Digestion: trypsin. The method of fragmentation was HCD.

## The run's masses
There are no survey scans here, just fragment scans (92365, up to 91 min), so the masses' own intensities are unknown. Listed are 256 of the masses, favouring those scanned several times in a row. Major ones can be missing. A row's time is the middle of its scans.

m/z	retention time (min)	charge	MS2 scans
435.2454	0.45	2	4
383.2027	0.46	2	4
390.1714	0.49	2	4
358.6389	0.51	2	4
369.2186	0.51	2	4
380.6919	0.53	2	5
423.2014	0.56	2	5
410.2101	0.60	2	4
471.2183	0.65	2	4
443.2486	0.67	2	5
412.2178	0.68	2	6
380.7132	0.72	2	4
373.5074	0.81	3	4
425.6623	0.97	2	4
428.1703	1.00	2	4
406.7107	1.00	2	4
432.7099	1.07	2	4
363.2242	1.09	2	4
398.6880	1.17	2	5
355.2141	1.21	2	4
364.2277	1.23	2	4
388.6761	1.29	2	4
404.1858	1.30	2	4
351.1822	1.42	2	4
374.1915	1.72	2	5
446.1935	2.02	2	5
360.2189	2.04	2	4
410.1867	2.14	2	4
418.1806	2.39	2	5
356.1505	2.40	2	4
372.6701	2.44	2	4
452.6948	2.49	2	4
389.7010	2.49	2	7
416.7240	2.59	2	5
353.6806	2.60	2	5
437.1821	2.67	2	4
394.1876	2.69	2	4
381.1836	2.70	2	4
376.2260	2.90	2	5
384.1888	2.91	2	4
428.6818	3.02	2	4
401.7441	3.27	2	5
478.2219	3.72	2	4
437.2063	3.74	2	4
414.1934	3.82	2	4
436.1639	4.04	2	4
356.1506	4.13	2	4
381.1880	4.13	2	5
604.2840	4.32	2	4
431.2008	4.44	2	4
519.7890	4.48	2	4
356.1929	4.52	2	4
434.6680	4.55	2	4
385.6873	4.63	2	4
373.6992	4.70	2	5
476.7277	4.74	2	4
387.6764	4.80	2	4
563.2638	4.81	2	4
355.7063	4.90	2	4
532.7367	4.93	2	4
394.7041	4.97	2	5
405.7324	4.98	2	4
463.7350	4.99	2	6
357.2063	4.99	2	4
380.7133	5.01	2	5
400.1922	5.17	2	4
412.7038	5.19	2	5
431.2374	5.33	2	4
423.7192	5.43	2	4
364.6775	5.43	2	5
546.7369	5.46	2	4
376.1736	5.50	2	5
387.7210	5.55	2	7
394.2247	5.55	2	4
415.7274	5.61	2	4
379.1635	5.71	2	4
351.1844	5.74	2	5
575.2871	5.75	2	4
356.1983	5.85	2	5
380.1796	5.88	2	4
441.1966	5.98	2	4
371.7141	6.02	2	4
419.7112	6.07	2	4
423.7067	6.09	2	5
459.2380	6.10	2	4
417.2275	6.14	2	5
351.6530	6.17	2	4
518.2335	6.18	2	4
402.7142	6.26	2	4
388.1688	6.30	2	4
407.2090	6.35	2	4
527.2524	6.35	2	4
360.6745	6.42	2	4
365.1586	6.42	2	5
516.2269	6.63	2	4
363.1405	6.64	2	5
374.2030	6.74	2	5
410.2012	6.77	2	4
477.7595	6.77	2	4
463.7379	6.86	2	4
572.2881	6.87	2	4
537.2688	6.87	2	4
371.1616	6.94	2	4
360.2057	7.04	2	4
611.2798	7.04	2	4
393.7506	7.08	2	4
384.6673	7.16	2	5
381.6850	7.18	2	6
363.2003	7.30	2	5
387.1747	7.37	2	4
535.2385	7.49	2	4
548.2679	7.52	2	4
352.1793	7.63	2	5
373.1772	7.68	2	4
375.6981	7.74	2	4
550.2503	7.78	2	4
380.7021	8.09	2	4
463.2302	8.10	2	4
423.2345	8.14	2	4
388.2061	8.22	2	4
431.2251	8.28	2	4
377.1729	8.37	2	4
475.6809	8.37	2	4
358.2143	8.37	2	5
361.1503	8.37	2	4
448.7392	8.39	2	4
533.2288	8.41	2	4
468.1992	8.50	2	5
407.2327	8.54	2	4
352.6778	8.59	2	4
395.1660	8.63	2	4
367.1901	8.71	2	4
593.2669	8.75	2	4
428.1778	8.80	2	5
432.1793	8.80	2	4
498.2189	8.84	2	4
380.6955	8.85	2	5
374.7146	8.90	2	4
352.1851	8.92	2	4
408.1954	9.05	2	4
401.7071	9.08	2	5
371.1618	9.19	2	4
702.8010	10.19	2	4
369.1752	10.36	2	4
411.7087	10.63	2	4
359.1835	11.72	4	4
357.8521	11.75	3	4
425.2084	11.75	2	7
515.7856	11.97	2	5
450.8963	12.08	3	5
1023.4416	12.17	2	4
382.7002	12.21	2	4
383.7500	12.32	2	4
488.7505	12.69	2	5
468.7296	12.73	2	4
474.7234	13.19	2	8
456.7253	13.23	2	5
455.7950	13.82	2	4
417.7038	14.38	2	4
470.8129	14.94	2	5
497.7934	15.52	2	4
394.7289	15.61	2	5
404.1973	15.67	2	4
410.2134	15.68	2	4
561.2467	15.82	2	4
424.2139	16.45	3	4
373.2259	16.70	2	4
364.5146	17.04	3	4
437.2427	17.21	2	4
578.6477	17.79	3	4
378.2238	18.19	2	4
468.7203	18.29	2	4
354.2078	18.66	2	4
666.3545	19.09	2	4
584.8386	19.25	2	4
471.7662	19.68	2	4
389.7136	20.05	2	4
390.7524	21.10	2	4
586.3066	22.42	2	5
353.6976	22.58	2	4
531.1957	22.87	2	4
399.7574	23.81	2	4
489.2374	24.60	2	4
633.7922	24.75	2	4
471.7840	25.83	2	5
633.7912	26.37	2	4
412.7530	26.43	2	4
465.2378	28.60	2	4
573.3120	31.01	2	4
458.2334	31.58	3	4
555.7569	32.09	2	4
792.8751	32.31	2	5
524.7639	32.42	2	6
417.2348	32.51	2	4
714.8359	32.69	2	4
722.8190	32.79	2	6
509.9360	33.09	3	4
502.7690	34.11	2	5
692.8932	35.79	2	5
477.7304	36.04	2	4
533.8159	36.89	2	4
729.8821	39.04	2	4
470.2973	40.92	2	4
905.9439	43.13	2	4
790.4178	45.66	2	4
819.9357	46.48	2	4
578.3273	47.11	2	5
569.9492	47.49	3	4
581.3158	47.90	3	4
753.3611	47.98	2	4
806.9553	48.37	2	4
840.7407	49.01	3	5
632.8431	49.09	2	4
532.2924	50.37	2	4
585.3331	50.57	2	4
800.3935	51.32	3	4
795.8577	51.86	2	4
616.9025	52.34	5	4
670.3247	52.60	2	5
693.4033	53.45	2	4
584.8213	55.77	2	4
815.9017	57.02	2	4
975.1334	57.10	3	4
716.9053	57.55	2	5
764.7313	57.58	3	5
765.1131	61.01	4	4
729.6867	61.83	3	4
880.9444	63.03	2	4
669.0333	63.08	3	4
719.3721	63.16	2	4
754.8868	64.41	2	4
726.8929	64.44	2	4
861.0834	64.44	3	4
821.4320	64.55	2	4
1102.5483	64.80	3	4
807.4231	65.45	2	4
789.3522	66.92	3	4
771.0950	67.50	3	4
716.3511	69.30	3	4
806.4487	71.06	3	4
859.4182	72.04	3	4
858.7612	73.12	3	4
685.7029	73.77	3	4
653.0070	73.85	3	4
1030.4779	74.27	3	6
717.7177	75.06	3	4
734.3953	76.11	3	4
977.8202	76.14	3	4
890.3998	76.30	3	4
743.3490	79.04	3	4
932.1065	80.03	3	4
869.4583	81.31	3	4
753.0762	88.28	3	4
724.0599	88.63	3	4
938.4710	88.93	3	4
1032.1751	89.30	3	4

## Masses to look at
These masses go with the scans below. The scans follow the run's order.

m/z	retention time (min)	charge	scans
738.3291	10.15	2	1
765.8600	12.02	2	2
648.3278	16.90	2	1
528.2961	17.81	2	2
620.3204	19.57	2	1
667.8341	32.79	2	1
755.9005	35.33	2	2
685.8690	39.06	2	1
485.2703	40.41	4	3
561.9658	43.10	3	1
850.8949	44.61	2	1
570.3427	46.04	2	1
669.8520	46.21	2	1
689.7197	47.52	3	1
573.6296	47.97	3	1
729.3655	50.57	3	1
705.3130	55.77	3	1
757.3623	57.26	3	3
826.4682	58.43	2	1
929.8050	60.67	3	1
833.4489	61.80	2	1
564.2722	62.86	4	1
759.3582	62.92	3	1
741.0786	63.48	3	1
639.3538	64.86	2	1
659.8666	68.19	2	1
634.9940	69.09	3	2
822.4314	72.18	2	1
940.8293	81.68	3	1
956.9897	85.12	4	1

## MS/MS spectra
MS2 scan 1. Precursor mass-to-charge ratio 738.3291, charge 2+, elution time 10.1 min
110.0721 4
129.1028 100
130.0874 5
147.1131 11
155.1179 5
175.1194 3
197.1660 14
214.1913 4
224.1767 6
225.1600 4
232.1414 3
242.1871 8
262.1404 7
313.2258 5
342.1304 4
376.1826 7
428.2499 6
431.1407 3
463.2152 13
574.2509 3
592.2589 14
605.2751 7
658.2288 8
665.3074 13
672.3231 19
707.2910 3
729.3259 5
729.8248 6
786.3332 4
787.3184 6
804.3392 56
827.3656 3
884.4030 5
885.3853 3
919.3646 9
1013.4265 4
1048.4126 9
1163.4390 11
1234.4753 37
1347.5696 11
Ranked matches:
1. KIADEDPDESNDK 99%
Labelled peaks:
* 129.1028 = y1-H2O
* 130.0874 = y1-NH3
* 147.1131 = y1
* 214.1913 = a2
* 224.1767 = b2-H2O
* 225.1600 = b2-NH3
* 242.1871 = b2
* 262.1404 = y2
* 313.2258 = b3
* 342.1304 = internal-EDP
* 376.1826 = y3
* 428.2499 = b4
* 431.1407 = internal-ADED
* 463.2152 = y4
* 574.2509 = y5-H2O
* 592.2589 = y5
* 658.2288 = internal-PDESND
* 672.3231 = b6
* 707.2910 = y6
* 729.3259 = parent-H2O^2+
* 729.8248 = parent-NH3^2+
* 786.3332 = y7-H2O
* 787.3184 = y7-NH3
* 804.3392 = y7
* 884.4030 = b8
* 919.3646 = y8
* 1048.4126 = y9
* 1163.4390 = y10
* 1234.4753 = y11
* 1347.5696 = y12

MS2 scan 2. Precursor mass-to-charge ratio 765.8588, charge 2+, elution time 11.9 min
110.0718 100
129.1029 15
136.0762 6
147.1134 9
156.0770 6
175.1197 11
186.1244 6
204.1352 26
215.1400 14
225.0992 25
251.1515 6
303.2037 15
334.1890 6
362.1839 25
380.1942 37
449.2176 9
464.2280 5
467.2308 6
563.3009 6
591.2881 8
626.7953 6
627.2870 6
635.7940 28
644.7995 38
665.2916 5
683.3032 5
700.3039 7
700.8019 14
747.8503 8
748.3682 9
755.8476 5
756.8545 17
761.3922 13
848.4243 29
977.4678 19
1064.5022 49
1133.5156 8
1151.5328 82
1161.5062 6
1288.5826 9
Ranked matches:
1. EIHSSESGLNTSNR 99%
Labelled peaks:
* 110.0718 = immonium H
* 175.1197 = y1
* 215.1400 = a2
* 225.0992 = internal-HS
* 251.1515 = internal-IH
* 362.1839 = b3-H2O
* 380.1942 = b3
* 449.2176 = b4-H2O
* 467.2308 = b4
* 591.2881 = y5
* 635.7940 = y12-H2O^2+
* 644.7995 = y12^2+
* 665.2916 = b6-H2O
* 683.3032 = b6
* 756.8545 = parent-H2O^2+
* 761.3922 = y7
* 848.4243 = y8
* 977.4678 = y9
* 1064.5022 = y10
* 1133.5156 = y11-H2O
* 1151.5328 = y11
* 1288.5826 = y12

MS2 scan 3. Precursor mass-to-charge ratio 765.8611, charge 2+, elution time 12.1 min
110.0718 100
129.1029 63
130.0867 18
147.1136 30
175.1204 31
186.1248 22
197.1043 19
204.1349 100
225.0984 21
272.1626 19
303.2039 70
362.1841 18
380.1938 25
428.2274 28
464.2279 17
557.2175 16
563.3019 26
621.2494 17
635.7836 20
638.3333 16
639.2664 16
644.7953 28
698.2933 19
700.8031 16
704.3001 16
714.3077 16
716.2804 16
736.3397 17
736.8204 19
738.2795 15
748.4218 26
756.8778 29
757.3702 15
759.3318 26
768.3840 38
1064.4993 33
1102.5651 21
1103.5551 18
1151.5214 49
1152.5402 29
Same precursor as scan 2 and at about the same time. The peaks in common include scan 2's b3, y1, y10, y11 and y12^2+.
Ranked matches:
1. EIHSSESGLNTSNR 90%
Labelled peaks:
* 110.0718 = immonium H
* 175.1204 = y1
* 362.1841 = b3-H2O
* 380.1938 = b3
* 635.7836 = y12-H2O^2+
* 644.7953 = y12^2+
* 1064.4993 = y10
* 1151.5214 = y11

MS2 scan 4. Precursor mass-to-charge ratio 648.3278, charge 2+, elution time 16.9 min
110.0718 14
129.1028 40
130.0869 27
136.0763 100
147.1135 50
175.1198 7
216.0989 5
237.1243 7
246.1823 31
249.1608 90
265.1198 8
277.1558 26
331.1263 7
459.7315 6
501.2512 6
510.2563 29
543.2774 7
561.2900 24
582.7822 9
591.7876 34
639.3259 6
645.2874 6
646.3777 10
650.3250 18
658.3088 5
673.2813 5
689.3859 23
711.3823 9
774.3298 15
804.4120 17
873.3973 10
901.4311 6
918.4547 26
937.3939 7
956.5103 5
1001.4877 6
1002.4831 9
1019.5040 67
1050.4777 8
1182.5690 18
Ranked matches:
1. IYTNDKGEEVK 99%
Labelled peaks:
* 129.1028 = y1-H2O
* 130.0869 = y1-NH3
* 136.0763 = immonium Y
* 147.1135 = y1
* 216.0989 = internal-TN
* 237.1243 = internal-YT-CO
* 246.1823 = y2
* 249.1608 = a2
* 265.1198 = internal-YT
* 277.1558 = b2
* 331.1263 = internal-TND
* 459.7315 = y8^2+
* 501.2512 = y9-H2O^2+
* 510.2563 = y9^2+
* 543.2774 = y5-H2O
* 561.2900 = y5
* 582.7822 = y10-H2O^2+
* 591.7876 = y10^2+
* 639.3259 = parent-H2O^2+
* 689.3859 = y6
* 804.4120 = y7
* 901.4311 = y8-NH3
* 918.4547 = y8
* 1001.4877 = y9-H2O
* 1002.4831 = y9-NH3
* 1019.5040 = y9
* 1050.4777 = b9
* 1182.5690 = y10

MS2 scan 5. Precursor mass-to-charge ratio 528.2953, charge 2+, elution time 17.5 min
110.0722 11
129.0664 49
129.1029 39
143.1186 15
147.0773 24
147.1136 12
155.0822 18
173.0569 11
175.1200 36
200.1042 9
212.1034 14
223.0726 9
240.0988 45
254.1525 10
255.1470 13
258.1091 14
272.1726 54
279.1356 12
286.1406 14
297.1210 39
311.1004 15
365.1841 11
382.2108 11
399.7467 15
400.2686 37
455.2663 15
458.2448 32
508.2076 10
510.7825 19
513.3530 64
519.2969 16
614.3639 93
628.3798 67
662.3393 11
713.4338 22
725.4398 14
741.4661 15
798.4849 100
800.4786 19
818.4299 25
Ranked matches:
1. EQGLDIKPR 99%
Labelled peaks:
* 175.1200 = y1
* 240.0988 = b2-H2O
* 255.1470 = y2-NH3
* 258.1091 = b2
* 272.1726 = y2
* 286.1406 = internal-GLD
* 297.1210 = b3-H2O
* 399.7467 = y7^2+
* 400.2686 = y3
* 455.2663 = y8-NH3^2+
* 513.3530 = y4
* 519.2969 = parent-H2O^2+
* 628.3798 = y5
* 741.4661 = y6
* 798.4849 = y7

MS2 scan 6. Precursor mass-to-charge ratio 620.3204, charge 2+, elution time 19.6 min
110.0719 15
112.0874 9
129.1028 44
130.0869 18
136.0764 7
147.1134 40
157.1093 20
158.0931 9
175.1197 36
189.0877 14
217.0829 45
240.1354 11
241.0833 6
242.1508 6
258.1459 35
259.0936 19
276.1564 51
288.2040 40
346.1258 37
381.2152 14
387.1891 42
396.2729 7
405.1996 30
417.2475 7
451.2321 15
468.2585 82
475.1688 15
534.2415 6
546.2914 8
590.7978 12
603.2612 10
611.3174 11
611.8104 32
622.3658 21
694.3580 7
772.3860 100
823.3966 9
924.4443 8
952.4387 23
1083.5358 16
Ranked matches:
1. RPVDPEEELR 99%
Labelled peaks:
* 112.0874 = immonium R-NH3
* 157.1093 = y1-H2O
* 158.0931 = y1-NH3
* 175.1197 = y1
* 241.0833 = internal-EE-H2O
* 259.0936 = internal-EE
* 288.2040 = y2
* 417.2475 = y3
* 451.2321 = b4-NH3
* 468.2585 = b4
* 546.2914 = y4
* 611.3174 = parent-H2O^2+
* 611.8104 = parent-NH3^2+
* 694.3580 = b6
* 772.3860 = y6
* 823.3966 = b7
* 924.4443 = a8
* 952.4387 = b8
* 1083.5358 = y9

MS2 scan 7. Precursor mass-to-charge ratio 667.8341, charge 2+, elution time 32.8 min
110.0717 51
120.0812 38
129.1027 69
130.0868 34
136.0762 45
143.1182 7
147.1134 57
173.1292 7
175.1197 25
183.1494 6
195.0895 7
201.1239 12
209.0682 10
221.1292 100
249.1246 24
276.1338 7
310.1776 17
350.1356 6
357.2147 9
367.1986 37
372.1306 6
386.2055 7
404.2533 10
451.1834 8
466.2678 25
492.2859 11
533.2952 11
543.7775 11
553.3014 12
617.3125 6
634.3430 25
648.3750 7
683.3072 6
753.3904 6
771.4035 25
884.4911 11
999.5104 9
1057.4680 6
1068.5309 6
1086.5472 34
Ranked matches:
1. TFSDLHTESGLK 99%
Labelled peaks:
* 110.0717 = immonium H
* 120.0812 = immonium F
* 129.1027 = y1-H2O
* 130.0868 = y1-NH3
* 147.1134 = y1
* 221.1292 = a2
* 249.1246 = b2
* 350.1356 = internal-FSD
* 386.2055 = y7^2+
* 404.2533 = y4
* 451.1834 = b4
* 533.2952 = y5
* 543.7775 = y10^2+
* 617.3125 = y11^2+
* 634.3430 = y6
* 753.3904 = y7-H2O
* 771.4035 = y7
* 884.4911 = y8
* 999.5104 = y9
* 1057.4680 = b10-H2O
* 1068.5309 = y10-H2O
* 1086.5472 = y10

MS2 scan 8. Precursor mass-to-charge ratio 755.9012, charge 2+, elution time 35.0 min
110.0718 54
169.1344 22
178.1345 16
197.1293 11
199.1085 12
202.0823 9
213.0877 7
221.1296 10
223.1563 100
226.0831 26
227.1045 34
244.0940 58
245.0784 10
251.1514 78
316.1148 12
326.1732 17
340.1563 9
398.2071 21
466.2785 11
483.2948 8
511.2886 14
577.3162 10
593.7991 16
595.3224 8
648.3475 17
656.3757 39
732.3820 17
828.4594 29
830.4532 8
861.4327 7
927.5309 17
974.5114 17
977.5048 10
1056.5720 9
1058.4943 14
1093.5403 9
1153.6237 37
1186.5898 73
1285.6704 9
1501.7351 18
Ranked matches:
1. ENLPEVATPNQVAK as its M+1 isotope 90%
Labelled peaks:
* 226.0831 = b2-H2O
* 244.0940 = b2
* 326.1732 = internal-PEV
* 577.3162 = y11^2+
* 656.3757 = y6
* 828.4594 = y8
* 927.5309 = y9
* 1056.5720 = y10
* 1153.6237 = y11

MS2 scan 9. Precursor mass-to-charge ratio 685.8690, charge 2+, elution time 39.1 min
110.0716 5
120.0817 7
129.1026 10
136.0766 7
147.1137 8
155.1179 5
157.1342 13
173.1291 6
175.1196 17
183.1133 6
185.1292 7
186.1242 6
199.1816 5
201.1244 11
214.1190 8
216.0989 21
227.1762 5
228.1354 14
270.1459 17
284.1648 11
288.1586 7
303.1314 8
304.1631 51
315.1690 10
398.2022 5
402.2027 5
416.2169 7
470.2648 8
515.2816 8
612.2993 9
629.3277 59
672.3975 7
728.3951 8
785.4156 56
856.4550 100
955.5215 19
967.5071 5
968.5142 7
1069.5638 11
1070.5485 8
Ranked matches:
1. LSTNVAGVPLDER 99%
Labelled peaks:
* 173.1291 = a2
* 175.1196 = y1
* 183.1133 = b2-H2O
* 186.1242 = internal-NV-CO
* 201.1244 = b2
* 214.1190 = internal-NV
* 216.0989 = internal-TN
* 228.1354 = internal-VAG
* 284.1648 = b3-H2O
* 303.1314 = internal-STN
* 304.1631 = y2
* 315.1690 = internal-TNV
* 398.2022 = b4-H2O
* 402.2027 = internal-STNV
* 416.2169 = b4
* 515.2816 = b5
* 612.2993 = y5-NH3
* 629.3277 = y5
* 728.3951 = y6
* 785.4156 = y7
* 856.4550 = y8
* 955.5215 = y9
* 1069.5638 = y10

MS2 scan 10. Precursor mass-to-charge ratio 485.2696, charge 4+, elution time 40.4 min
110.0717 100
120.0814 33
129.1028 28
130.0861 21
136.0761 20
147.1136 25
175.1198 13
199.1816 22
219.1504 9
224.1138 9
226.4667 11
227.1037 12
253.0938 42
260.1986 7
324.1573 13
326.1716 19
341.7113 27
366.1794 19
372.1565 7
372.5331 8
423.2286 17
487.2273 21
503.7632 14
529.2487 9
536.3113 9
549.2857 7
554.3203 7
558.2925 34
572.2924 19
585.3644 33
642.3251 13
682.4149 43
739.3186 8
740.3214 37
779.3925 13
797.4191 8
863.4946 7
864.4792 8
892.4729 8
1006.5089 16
Ranked matches:
1. DHIYLHLNHLPPEVLK 85%
2. DHLYLHLNHLPPEVLK 15%
The sequence fits with Ile and with Leu.
Labelled peaks (first sequence):
* 110.0717 = immonium H
* 129.1028 = y1-H2O
* 130.0861 = y1-NH3
* 136.0761 = immonium Y
* 147.1136 = y1
* 227.1037 = internal-PE
* 253.0938 = b2
* 260.1986 = y2
* 324.1573 = internal-PPE
* 326.1716 = internal-PEV
* 341.7113 = y6^2+
* 366.1794 = b3
* 423.2286 = internal-PPEV
* 503.7632 = b8^2+
* 529.2487 = b4
* 536.3113 = internal-PPEVL
* 572.2924 = b9^2+
* 585.3644 = y5
* 642.3251 = b5
* 682.4149 = y6
* 779.3925 = b6
* 864.4792 = a7
* 892.4729 = b7
* 1006.5089 = b8

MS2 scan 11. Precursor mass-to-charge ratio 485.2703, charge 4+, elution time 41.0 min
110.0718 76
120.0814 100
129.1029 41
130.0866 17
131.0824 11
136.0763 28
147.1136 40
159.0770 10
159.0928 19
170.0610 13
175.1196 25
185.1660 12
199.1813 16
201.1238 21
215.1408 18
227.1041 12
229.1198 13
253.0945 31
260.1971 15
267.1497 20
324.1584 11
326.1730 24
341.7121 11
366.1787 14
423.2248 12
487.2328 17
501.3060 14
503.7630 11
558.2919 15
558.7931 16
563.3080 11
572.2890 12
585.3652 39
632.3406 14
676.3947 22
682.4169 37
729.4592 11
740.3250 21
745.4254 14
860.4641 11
Same precursor as scan 10. Shared peaks include that scan's b3, b8^2+, b9^2+, y1, y2, y5, y6 and y6^2+.
Ranked matches:
1. DHIYLHLNHLPPEVLK 85%
2. DHLYLHLNHLPPEVLK 15%
The sequence fits with Ile and with Leu.
Labelled peaks (first sequence):
* 110.0718 = immonium H
* 129.1029 = y1-H2O
* 130.0866 = y1-NH3
* 136.0763 = immonium Y
* 147.1136 = y1
* 253.0945 = b2
* 260.1971 = y2
* 324.1584 = internal-PPE
* 326.1730 = internal-PEV
* 341.7121 = y6^2+
* 366.1787 = b3
* 423.2248 = internal-PPEV
* 503.7630 = b8^2+
* 572.2890 = b9^2+
* 585.3652 = y5
* 682.4169 = y6

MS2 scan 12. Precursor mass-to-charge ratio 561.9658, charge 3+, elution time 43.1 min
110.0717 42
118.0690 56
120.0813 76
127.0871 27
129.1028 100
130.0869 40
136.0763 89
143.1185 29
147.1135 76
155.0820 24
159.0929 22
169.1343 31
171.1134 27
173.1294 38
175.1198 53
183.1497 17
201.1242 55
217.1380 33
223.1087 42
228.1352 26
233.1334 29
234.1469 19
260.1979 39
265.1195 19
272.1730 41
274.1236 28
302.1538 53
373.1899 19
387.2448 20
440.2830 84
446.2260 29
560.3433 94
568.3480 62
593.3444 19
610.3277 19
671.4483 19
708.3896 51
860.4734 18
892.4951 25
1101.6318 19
Ranked matches:
1. GPNPVSFSILDREPR 90%
Labelled peaks:
* 120.0813 = immonium F
* 127.0871 = a2
* 155.0820 = b2
* 175.1198 = y1
* 272.1730 = y2
* 610.3277 = y10^2+
* 708.3896 = y12^2+

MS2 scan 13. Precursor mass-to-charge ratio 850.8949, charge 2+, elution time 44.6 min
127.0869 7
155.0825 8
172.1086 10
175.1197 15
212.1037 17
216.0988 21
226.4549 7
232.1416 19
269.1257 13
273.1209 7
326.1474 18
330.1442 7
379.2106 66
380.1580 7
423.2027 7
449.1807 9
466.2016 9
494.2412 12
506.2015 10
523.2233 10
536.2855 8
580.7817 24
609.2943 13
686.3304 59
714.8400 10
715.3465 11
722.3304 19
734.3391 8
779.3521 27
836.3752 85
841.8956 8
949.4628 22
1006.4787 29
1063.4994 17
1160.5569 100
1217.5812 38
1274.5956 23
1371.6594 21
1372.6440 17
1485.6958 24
Ranked matches:
1. SQGGPGGPGGLGGPMDFGR 99%
Labelled peaks:
* 127.0869 = internal-GP-CO
* 155.0825 = internal-GP
* 175.1197 = y1
* 212.1037 = internal-GGP
* 216.0988 = b2
* 232.1416 = y2
* 269.1257 = internal-GGPG
* 273.1209 = b3
* 330.1442 = b4
* 379.2106 = y3
* 423.2027 = internal-PGGPGG
* 466.2016 = b6-H2O
* 494.2412 = y4
* 523.2233 = b7-H2O
* 580.7817 = y12^2+
* 609.2943 = y13^2+
* 686.3304 = y15^2+
* 714.8400 = y16^2+
* 715.3465 = y16^2+ isotope
* 722.3304 = y6
* 734.3391 = y17-H2O^2+
* 779.3521 = y7
* 836.3752 = y8
* 841.8956 = parent-H2O^2+
* 949.4628 = y9
* 1006.4787 = y10
* 1063.4994 = y11
* 1160.5569 = y12
* 1217.5812 = y13
* 1274.5956 = y14
* 1371.6594 = y15
* 1485.6958 = y17

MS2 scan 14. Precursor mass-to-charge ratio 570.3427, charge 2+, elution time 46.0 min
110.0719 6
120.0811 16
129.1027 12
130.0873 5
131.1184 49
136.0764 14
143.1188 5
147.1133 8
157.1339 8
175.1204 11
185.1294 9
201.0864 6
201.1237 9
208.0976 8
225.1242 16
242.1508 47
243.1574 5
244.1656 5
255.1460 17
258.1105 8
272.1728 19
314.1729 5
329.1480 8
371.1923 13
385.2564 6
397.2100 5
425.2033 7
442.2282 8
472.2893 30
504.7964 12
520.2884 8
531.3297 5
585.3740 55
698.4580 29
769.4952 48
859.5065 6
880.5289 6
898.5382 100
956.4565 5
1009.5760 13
Ranked matches:
1. LQEAILSIPR 99%
Labelled peaks:
* 157.1339 = internal-AI-CO
* 175.1204 = y1
* 185.1294 = internal-AI
* 201.0864 = internal-EA
* 201.1237 = internal-LS
* 225.1242 = b2-NH3
* 242.1508 = b2
* 255.1460 = y2-NH3
* 258.1105 = internal-QE
* 272.1728 = y2
* 314.1729 = internal-EAI
* 329.1480 = internal-QEA
* 371.1923 = b3
* 385.2564 = y3
* 425.2033 = b4-NH3
* 442.2282 = b4
* 472.2893 = y4
* 504.7964 = y9-H2O^2+
* 585.3740 = y5
* 698.4580 = y6
* 769.4952 = y7
* 880.5289 = y8-H2O
* 898.5382 = y8
* 1009.5760 = y9-NH3

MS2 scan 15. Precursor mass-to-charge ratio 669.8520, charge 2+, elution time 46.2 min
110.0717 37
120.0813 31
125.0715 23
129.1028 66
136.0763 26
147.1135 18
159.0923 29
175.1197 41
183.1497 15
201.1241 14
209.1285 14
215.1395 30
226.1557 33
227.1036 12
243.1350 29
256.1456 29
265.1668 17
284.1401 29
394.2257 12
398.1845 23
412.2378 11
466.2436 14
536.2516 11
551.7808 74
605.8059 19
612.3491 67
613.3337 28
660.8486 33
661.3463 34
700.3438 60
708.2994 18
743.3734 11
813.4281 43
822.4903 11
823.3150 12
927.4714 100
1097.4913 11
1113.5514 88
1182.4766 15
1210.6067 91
Ranked matches:
1. KPWNLSFSFGR 99%
Labelled peaks:
* 120.0813 = immonium F
* 159.0923 = immonium W
* 175.1197 = y1
* 201.1241 = internal-LS
* 209.1285 = b2-NH3
* 226.1557 = b2
* 256.1456 = internal-PW-CO
* 284.1401 = internal-PW
* 394.2257 = b3-H2O
* 398.1845 = internal-PWN
* 412.2378 = b3
* 466.2436 = y4
* 605.8059 = y10^2+
* 660.8486 = parent-H2O^2+
* 661.3463 = parent-NH3^2+
* 700.3438 = y6
* 813.4281 = y7
* 927.4714 = y8
* 1113.5514 = y9
* 1210.6067 = y10
Probable co-eluting peptide: IRVENPIVEMDGDEMTR [z=3] - y4 536.2516, b5 612.3491, y6 708.2994, b7 822.4903, y10 1182.4766

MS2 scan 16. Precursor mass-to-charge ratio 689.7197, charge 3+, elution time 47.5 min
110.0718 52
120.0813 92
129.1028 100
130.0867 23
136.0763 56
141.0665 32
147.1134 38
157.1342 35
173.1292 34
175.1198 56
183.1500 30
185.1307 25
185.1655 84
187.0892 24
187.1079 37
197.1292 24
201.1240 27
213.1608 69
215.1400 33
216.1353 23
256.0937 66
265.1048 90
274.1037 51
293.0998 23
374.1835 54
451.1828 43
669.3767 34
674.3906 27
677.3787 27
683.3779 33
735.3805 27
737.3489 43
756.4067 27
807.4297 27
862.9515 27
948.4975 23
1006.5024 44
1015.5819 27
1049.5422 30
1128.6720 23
Ranked matches:
1. VLIQNNEQLELVKEEIR 90%
Labelled peaks:
* 175.1198 = y1
* 185.1655 = a2
* 213.1608 = b2
* 674.3906 = y5
* 807.4297 = y13^2+
* 862.9515 = y14-NH3^2+
* 1015.5819 = y8
* 1128.6720 = y9

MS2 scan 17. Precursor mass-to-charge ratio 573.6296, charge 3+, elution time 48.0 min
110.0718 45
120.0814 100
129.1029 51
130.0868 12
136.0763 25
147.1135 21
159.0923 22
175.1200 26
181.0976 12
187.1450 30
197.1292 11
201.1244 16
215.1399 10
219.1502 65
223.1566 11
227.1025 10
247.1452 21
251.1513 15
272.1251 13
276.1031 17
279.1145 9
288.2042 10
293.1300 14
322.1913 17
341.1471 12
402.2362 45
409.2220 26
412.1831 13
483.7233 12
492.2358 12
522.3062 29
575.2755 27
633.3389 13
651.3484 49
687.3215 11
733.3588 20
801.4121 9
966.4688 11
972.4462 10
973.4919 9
Ranked matches:
1. FVVGDLDATYHVPGTK 90%
Labelled peaks:
* 110.0718 = immonium H
* 120.0814 = immonium F
* 129.1029 = y1-H2O
* 130.0868 = y1-NH3
* 136.0763 = immonium Y
* 147.1135 = y1
* 197.1292 = internal-VP
* 219.1502 = a2
* 247.1452 = b2
* 251.1513 = y5^2+
* 272.1251 = internal-VGD
* 402.2362 = y4
* 687.3215 = y13^2+
* 801.4121 = y7
* 973.4919 = y9

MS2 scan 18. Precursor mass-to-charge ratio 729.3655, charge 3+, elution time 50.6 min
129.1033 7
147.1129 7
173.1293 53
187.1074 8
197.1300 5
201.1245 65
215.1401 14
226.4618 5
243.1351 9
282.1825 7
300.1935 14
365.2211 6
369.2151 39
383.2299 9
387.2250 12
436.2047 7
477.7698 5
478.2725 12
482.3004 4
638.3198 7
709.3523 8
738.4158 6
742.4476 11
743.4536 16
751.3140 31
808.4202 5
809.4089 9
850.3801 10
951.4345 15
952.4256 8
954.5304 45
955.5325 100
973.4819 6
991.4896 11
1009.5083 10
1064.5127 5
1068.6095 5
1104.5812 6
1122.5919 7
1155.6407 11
Ranked matches:
1. ELLGSGHDVTILTVGEESSDK 90%
Labelled peaks:
* 129.1033 = y1-H2O
* 147.1129 = y1
* 215.1401 = a2
* 243.1351 = b2
* 436.2047 = y4
* 751.3140 = y7
* 850.3801 = y8
* 951.4345 = y9
* 991.4896 = b10-H2O
* 1009.5083 = b10
* 1064.5127 = y10
* 1104.5812 = b11-H2O
* 1122.5919 = b11

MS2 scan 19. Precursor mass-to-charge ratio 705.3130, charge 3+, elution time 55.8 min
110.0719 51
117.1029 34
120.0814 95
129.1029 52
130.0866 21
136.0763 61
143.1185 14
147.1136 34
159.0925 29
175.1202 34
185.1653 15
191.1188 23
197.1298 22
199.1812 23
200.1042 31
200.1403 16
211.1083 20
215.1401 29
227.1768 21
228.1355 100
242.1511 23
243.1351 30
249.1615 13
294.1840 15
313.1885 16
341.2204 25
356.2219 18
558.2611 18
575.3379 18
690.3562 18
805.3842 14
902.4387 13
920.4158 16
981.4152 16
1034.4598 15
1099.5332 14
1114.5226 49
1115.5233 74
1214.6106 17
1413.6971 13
Ranked matches:
1. AFAYHFEDVNDDDWITR 90%
Labelled peaks:
* 110.0719 = immonium H
* 120.0814 = immonium F
* 136.0763 = immonium Y
* 159.0925 = immonium W
* 175.1202 = y1
* 191.1188 = a2
* 197.1298 = internal-IT-H2O
* 215.1401 = internal-IT
* 558.2611 = y9-H2O^2+
* 575.3379 = y4
* 690.3562 = y5
* 805.3842 = y6
* 920.4158 = y7
* 981.4152 = b8
* 1034.4598 = y8
* 1115.5233 = y9-H2O

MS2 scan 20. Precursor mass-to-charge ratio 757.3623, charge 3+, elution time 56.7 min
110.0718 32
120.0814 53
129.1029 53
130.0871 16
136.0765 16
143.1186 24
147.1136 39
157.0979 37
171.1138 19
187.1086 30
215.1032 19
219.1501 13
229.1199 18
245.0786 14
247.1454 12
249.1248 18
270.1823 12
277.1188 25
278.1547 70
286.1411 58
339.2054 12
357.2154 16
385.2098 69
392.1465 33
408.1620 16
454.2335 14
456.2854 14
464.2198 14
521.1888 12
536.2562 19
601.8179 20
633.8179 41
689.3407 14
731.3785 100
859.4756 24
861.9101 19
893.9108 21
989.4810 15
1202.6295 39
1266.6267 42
Ranked matches:
1. VGLDVFEDEPYM(+15.99)KPGLADMK 99%
Labelled peaks:
* 120.0814 = immonium F
* 129.1029 = a2
* 130.0871 = y1-NH3
* 136.0765 = immonium Y
* 143.1186 = internal-GL-CO
* 147.1136 = y1
* 157.0979 = b2
* 171.1138 = internal-GL
* 187.1086 = internal-DV-CO
* 215.1032 = internal-DV
* 219.1501 = internal-VF-CO
* 229.1199 = internal-LD
* 245.0786 = internal-ED
* 247.1454 = internal-VF
* 249.1248 = internal-FE-CO
* 270.1823 = b3
* 277.1188 = internal-FE
* 278.1547 = y2
* 286.1411 = internal-GLD
* 339.2054 = internal-PGLA
* 357.2154 = a4
* 385.2098 = b4
* 392.1465 = internal-FED
* 408.1620 = internal-PYM(+15.99)
* 454.2335 = internal-PGLAD
* 464.2198 = y4
* 521.1888 = internal-FEDE
* 536.2562 = internal-PYM(+15.99)K
* 601.8179 = y11-CH4SO^2+
* 633.8179 = y11^2+
* 689.3407 = y12-H2O^2+
* 731.3785 = y7
* 859.4756 = y8
* 861.9101 = y15-CH4SO^2+
* 893.9108 = y15^2+
* 989.4810 = y9-NH3
* 1202.6295 = y11-CH4SO
* 1266.6267 = y11

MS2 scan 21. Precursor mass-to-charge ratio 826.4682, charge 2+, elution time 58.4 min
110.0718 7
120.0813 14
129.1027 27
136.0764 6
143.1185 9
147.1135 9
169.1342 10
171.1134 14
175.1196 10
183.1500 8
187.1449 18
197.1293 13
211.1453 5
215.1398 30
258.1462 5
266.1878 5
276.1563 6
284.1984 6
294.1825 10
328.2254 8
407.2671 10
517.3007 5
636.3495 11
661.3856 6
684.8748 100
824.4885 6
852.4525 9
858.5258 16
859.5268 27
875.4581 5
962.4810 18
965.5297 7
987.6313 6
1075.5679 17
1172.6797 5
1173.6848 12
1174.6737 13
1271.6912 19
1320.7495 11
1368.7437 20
Ranked matches:
1. GLLPPVISTQELQEK 99%
Labelled peaks:
* 129.1027 = y1-H2O
* 143.1185 = a2
* 147.1135 = y1
* 169.1342 = internal-PV-CO
* 171.1134 = b2
* 183.1500 = internal-LP-CO
* 197.1293 = internal-PV
* 211.1453 = internal-LP
* 258.1462 = y2-H2O
* 266.1878 = b3-H2O
* 276.1563 = y2
* 284.1984 = b3
* 294.1825 = internal-PPV
* 407.2671 = internal-LPPV
* 517.3007 = y4
* 636.3495 = y11^2+
* 684.8748 = y12^2+
* 875.4581 = y7
* 962.4810 = y8
* 1075.5679 = y9
* 1271.6912 = y11
* 1368.7437 = y12

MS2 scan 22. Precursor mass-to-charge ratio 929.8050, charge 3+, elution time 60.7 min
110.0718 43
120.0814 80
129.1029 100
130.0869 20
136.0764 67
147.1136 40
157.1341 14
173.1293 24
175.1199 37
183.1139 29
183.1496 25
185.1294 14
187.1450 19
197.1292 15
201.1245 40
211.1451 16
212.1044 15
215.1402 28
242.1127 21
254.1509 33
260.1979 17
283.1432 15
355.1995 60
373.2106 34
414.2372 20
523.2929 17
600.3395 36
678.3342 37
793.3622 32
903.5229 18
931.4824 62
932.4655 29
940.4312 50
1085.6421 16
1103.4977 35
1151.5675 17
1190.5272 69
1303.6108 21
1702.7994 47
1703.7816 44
Ranked matches:
1. ISATISVGDKLPNSTLSYFDSSDELK 90%
Labelled peaks:
* 120.0814 = immonium F
* 129.1029 = y1-H2O
* 130.0869 = y1-NH3
* 136.0764 = immonium Y
* 147.1136 = y1
* 173.1293 = a2
* 183.1139 = b2-H2O
* 183.1496 = internal-LP-CO
* 187.1450 = internal-TI-CO
* 197.1292 = internal-TI-H2O
* 201.1245 = b2
* 211.1451 = internal-LP
* 212.1044 = internal-PN
* 215.1402 = internal-TI
* 254.1509 = b3-H2O
* 260.1979 = y2
* 355.1995 = b4-H2O
* 373.2106 = b4
* 414.2372 = internal-GDKL
* 678.3342 = y6
* 793.3622 = y7
* 940.4312 = y8
* 1103.4977 = y9
* 1151.5675 = y21^2+
* 1190.5272 = y10
* 1303.6108 = y11
* 1702.7994 = y15

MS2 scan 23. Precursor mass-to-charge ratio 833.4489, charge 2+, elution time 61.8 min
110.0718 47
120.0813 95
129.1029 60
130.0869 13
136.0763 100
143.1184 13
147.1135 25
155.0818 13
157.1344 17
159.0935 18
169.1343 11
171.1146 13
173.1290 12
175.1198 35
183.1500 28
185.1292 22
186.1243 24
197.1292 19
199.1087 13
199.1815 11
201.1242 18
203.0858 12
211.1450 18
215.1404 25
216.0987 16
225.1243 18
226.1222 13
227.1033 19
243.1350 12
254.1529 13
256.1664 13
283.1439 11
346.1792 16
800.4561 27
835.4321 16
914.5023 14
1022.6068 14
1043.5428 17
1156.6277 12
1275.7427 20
Ranked matches:
1. MASTPGVSATLFTALAK 90%
Labelled peaks:
* 120.0813 = immonium F
* 129.1029 = y1-H2O
* 130.0869 = y1-NH3
* 147.1135 = y1
* 201.1242 = y2-NH3
* 203.0858 = b2
* 256.1664 = internal-ALA
* 1022.6068 = y10
* 1275.7427 = y13

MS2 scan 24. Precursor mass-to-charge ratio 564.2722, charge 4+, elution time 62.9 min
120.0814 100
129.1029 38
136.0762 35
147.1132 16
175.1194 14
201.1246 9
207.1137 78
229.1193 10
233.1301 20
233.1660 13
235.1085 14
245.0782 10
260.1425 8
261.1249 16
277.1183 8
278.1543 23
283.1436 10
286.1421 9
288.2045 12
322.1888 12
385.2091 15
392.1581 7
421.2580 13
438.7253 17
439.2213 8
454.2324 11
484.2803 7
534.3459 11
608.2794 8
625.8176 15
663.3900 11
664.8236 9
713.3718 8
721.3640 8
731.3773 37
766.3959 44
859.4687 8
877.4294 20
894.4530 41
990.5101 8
Relative to scan 20, the neutral mass is about 16.01 Da lighter. Shared peaks include that scan's b4, y1, y2, y7 and y8. Moved by the same mass, divided by the ion's charge: that scan's y11^2+ to 625.8176.
Ranked matches:
1. VGLDVFEDEPYMKPGLADMK 90%
Labelled peaks:
* 120.0814 = immonium F
* 129.1029 = a2
* 136.0762 = immonium Y
* 147.1132 = y1
* 201.1246 = internal-LD-CO
* 229.1193 = internal-LD
* 245.0782 = internal-ED
* 260.1425 = y2-H2O
* 261.1249 = y2-NH3
* 277.1183 = internal-FE
* 278.1543 = y2
* 286.1421 = internal-GLD
* 385.2091 = b4
* 454.2324 = internal-PGLAD
* 484.2803 = b5
* 625.8176 = y11^2+
* 713.3718 = y7-H2O
* 731.3773 = y7
* 859.4687 = y8
* 990.5101 = y9

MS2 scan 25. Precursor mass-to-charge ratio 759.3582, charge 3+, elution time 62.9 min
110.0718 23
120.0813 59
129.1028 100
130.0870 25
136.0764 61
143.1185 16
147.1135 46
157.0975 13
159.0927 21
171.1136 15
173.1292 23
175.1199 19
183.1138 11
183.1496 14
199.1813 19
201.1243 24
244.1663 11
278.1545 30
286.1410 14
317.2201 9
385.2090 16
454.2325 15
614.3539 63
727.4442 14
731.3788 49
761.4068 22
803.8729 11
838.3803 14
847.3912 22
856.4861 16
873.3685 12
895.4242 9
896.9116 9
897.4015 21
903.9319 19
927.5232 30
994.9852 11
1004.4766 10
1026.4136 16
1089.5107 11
Ranked matches:
1. VGLDVFEDEPYMKPGLADMK plus a sodium ion in place of a proton (+21.982 Da), site not determined 40%
Labelled peaks:
* 120.0813 = immonium F
* 129.1028 = a2
* 130.0870 = y1-NH3
* 136.0764 = immonium Y
* 143.1185 = internal-GL-CO
* 147.1135 = y1
* 157.0975 = b2
* 171.1136 = internal-GL
* 278.1545 = y2
* 286.1410 = internal-GLD
* 385.2090 = b4
* 454.2325 = internal-PGLAD
* 731.3788 = y7
* 897.4015 = b8

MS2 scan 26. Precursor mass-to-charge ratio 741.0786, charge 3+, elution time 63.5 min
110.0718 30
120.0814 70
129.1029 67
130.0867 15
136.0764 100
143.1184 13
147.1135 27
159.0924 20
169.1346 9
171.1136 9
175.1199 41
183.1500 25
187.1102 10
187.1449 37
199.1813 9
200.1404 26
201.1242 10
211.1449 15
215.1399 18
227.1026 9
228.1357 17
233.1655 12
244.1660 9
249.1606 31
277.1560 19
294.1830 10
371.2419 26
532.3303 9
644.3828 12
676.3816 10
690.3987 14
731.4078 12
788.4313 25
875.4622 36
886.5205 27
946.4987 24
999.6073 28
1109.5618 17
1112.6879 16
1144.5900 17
Ranked matches:
1. LTHPNLPLILYASGSGGLLER 90%
Labelled peaks:
* 110.0718 = immonium H
* 136.0764 = immonium Y
* 143.1184 = internal-GL-CO
* 171.1136 = internal-GL
* 175.1199 = y1
* 183.1500 = internal-LP-CO
* 187.1449 = a2
* 200.1404 = internal-NL-CO
* 211.1449 = internal-LP
* 215.1399 = b2
* 228.1357 = internal-NL
* 249.1606 = internal-LY-CO
* 277.1560 = internal-LY
* 294.1830 = y5^2+
* 676.3816 = b6
* 731.4078 = y7
* 788.4313 = y8
* 875.4622 = y9
* 886.5205 = b8
* 946.4987 = y10
* 999.6073 = b9
* 1109.5618 = y11
* 1112.6879 = b10

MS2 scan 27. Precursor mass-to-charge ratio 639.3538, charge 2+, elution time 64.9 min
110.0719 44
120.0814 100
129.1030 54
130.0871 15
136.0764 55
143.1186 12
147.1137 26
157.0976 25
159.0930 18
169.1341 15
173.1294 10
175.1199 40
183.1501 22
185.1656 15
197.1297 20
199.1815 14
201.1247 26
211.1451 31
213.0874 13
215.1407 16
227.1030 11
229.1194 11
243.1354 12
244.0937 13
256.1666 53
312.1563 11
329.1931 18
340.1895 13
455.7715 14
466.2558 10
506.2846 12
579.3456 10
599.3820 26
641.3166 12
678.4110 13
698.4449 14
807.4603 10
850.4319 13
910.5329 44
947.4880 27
Ranked matches:
1. (-17.03)-QFVLEVIHPGR 75%
Labelled peaks:
* 110.0719 = immonium H
* 120.0814 = immonium F
* 175.1199 = y1
* 329.1931 = y3
* 466.2558 = y4
* 579.3456 = y5
* 678.4110 = y6
* 807.4603 = y7

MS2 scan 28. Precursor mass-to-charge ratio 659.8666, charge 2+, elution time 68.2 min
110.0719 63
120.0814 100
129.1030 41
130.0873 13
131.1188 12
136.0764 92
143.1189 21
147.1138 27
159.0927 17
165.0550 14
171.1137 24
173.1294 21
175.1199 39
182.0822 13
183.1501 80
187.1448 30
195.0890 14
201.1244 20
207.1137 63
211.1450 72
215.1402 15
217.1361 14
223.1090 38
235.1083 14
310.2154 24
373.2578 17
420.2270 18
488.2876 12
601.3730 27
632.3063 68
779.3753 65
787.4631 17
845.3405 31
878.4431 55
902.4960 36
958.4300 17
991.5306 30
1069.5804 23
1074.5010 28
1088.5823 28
Ranked matches:
1. SYDPLELIQLK 40%
2. KGRFGWVALER 15%
Another sequence also explains some of the peaks.
Labelled peaks (first sequence):
* 129.1030 = y1-H2O
* 130.0873 = y1-NH3
* 136.0764 = immonium Y
* 147.1138 = y1
* 223.1090 = a2

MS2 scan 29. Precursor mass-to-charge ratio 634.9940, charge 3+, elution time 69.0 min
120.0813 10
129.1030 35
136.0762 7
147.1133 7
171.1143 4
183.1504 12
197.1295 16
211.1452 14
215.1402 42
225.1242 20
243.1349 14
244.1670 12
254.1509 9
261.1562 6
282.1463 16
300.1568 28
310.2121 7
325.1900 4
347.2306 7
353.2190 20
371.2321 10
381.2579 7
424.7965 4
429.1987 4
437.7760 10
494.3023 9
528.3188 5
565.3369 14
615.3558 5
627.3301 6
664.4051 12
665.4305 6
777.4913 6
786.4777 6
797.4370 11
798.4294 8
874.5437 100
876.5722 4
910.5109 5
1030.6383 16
Ranked matches:
1. IGEELVDMTEGTGLTLPK 90%
Labelled peaks:
* 129.1030 = y1-H2O
* 147.1133 = y1
* 171.1143 = b2
* 244.1670 = y2
* 282.1463 = b3-H2O
* 300.1568 = b3
* 429.1987 = b4
* 786.4777 = y8

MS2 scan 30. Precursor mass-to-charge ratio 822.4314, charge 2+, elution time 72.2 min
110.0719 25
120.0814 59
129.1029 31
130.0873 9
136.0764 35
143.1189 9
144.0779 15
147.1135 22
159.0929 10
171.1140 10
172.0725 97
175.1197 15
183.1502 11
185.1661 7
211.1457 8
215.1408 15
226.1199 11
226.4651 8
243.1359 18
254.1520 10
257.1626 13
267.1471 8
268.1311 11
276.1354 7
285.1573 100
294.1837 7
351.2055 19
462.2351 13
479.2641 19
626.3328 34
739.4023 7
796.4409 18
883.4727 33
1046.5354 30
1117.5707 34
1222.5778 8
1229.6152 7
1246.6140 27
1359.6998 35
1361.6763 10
Ranked matches:
1. NGILEAYSGIFQGFK 90%
Labelled peaks:
* 120.0814 = immonium F
* 129.1029 = y1-H2O
* 130.0873 = y1-NH3
* 136.0764 = immonium Y
* 143.1189 = internal-GI-CO
* 144.0779 = a2
* 147.1135 = y1
* 171.1140 = internal-GI
* 172.0725 = b2
* 215.1408 = internal-LE-CO
* 243.1359 = internal-LE
* 257.1626 = a3
* 267.1471 = b3-H2O
* 268.1311 = b3-NH3
* 276.1354 = internal-FQ
* 285.1573 = b3
* 294.1837 = y2
* 351.2055 = y3
* 462.2351 = y4-NH3
* 479.2641 = y4
* 626.3328 = y5
* 796.4409 = y7
* 883.4727 = y8
* 1046.5354 = y9
* 1117.5707 = y10
* 1246.6140 = y11
* 1359.6998 = y12

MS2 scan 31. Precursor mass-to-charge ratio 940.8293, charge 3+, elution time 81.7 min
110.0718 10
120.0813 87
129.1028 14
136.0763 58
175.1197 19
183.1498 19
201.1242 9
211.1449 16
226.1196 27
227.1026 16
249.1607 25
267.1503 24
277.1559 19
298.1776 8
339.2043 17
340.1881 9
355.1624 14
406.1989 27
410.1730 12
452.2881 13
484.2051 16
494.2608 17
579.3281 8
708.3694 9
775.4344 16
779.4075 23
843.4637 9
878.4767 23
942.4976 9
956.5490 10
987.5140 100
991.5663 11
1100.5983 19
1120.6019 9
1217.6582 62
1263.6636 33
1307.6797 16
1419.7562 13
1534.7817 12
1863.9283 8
Ranked matches:
1. YIEVPGALLPQEEYPEIVAEQLYR as its M+1 isotope 90%
Labelled peaks:
* 136.0763 = immonium Y
* 175.1197 = y1
* 183.1498 = internal-LP-CO
* 211.1449 = internal-LP
* 226.1196 = internal-PQ
* 227.1026 = internal-PE
* 249.1607 = a2
* 277.1559 = b2
* 339.2043 = internal-LPQ
* 340.1881 = internal-PEI
* 355.1624 = internal-PQE
* 406.1989 = b3
* 452.2881 = internal-LLPQ
* 484.2051 = internal-PQEE
* 579.3281 = y4
* 708.3694 = y5
* 779.4075 = y6
* 843.4637 = b8
* 878.4767 = y7
* 956.5490 = b9
* 991.5663 = y8
* 1120.6019 = y9
* 1217.6582 = y10
* 1863.9283 = y15

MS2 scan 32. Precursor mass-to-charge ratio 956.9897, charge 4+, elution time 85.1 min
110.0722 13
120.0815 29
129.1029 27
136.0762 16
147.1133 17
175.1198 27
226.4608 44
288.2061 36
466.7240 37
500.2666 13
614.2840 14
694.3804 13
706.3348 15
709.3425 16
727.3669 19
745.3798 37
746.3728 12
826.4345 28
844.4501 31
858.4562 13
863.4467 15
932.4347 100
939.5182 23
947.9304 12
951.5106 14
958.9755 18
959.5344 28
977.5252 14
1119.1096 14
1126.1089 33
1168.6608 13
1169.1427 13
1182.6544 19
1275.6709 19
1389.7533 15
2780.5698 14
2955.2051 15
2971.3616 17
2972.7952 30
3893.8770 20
Ranked matches:
1. KLPWMFFPDIIPVGHPIFDIINSTNPETDSDLR 60%
Labelled peaks:
* 110.0722 = immonium H
* 120.0815 = immonium F
* 175.1198 = y1
* 288.2061 = y2
* 466.7240 = y8^2+
* 706.3348 = y6
* 932.4347 = y8
* 1126.1089 = b19^2+
* 1182.6544 = b20^2+
* 1275.6709 = b10

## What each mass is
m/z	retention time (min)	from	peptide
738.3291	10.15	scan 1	KIADEDPDESNDK
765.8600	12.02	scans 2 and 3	EIHSSESGLNTSNR
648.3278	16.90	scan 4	IYTNDKGEEVK
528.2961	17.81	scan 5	EQGLDIKPR
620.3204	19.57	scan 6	RPVDPEEELR
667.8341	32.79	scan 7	TFSDLHTESGLK
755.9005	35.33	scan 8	ENLPEVATPNQVAK as its M+1 isotope
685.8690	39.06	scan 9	LSTNVAGVPLDER
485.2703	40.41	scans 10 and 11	DHIYLHLNHLPPEVLK
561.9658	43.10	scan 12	GPNPVSFSILDREPR
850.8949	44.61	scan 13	SQGGPGGPGGLGGPMDFGR
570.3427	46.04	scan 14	LQEAILSIPR
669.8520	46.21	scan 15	KPWNLSFSFGR
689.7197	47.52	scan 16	VLIQNNEQLELVKEEIR
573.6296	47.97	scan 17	FVVGDLDATYHVPGTK
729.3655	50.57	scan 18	ELLGSGHDVTILTVGEESSDK
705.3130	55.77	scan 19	AFAYHFEDVNDDDWITR
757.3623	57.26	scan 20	VGLDVFEDEPYM(+15.99)KPGLADMK
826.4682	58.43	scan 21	GLLPPVISTQELQEK
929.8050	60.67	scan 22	ISATISVGDKLPNSTLSYFDSSDELK
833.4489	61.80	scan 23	MASTPGVSATLFTALAK
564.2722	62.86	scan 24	VGLDVFEDEPYMKPGLADMK
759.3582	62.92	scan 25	VGLDVFEDEPYMKPGLADMK + a sodium ion in place of a proton (+21.982 Da) (site open) (only a guess)
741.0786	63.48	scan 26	LTHPNLPLILYASGSGGLLER
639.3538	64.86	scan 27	(-17.03)-QFVLEVIHPGR (uncertain)
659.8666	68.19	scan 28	SYDPLELIQLK (only a guess)
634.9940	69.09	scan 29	IGEELVDMTEGTGLTLPK
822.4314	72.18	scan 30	NGILEAYSGIFQGFK
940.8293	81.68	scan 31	YIEVPGALLPQEEYPEIVAEQLYR as its M+1 isotope
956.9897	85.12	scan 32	KLPWMFFPDIIPVGHPIFDIINSTNPETDSDLR (uncertain)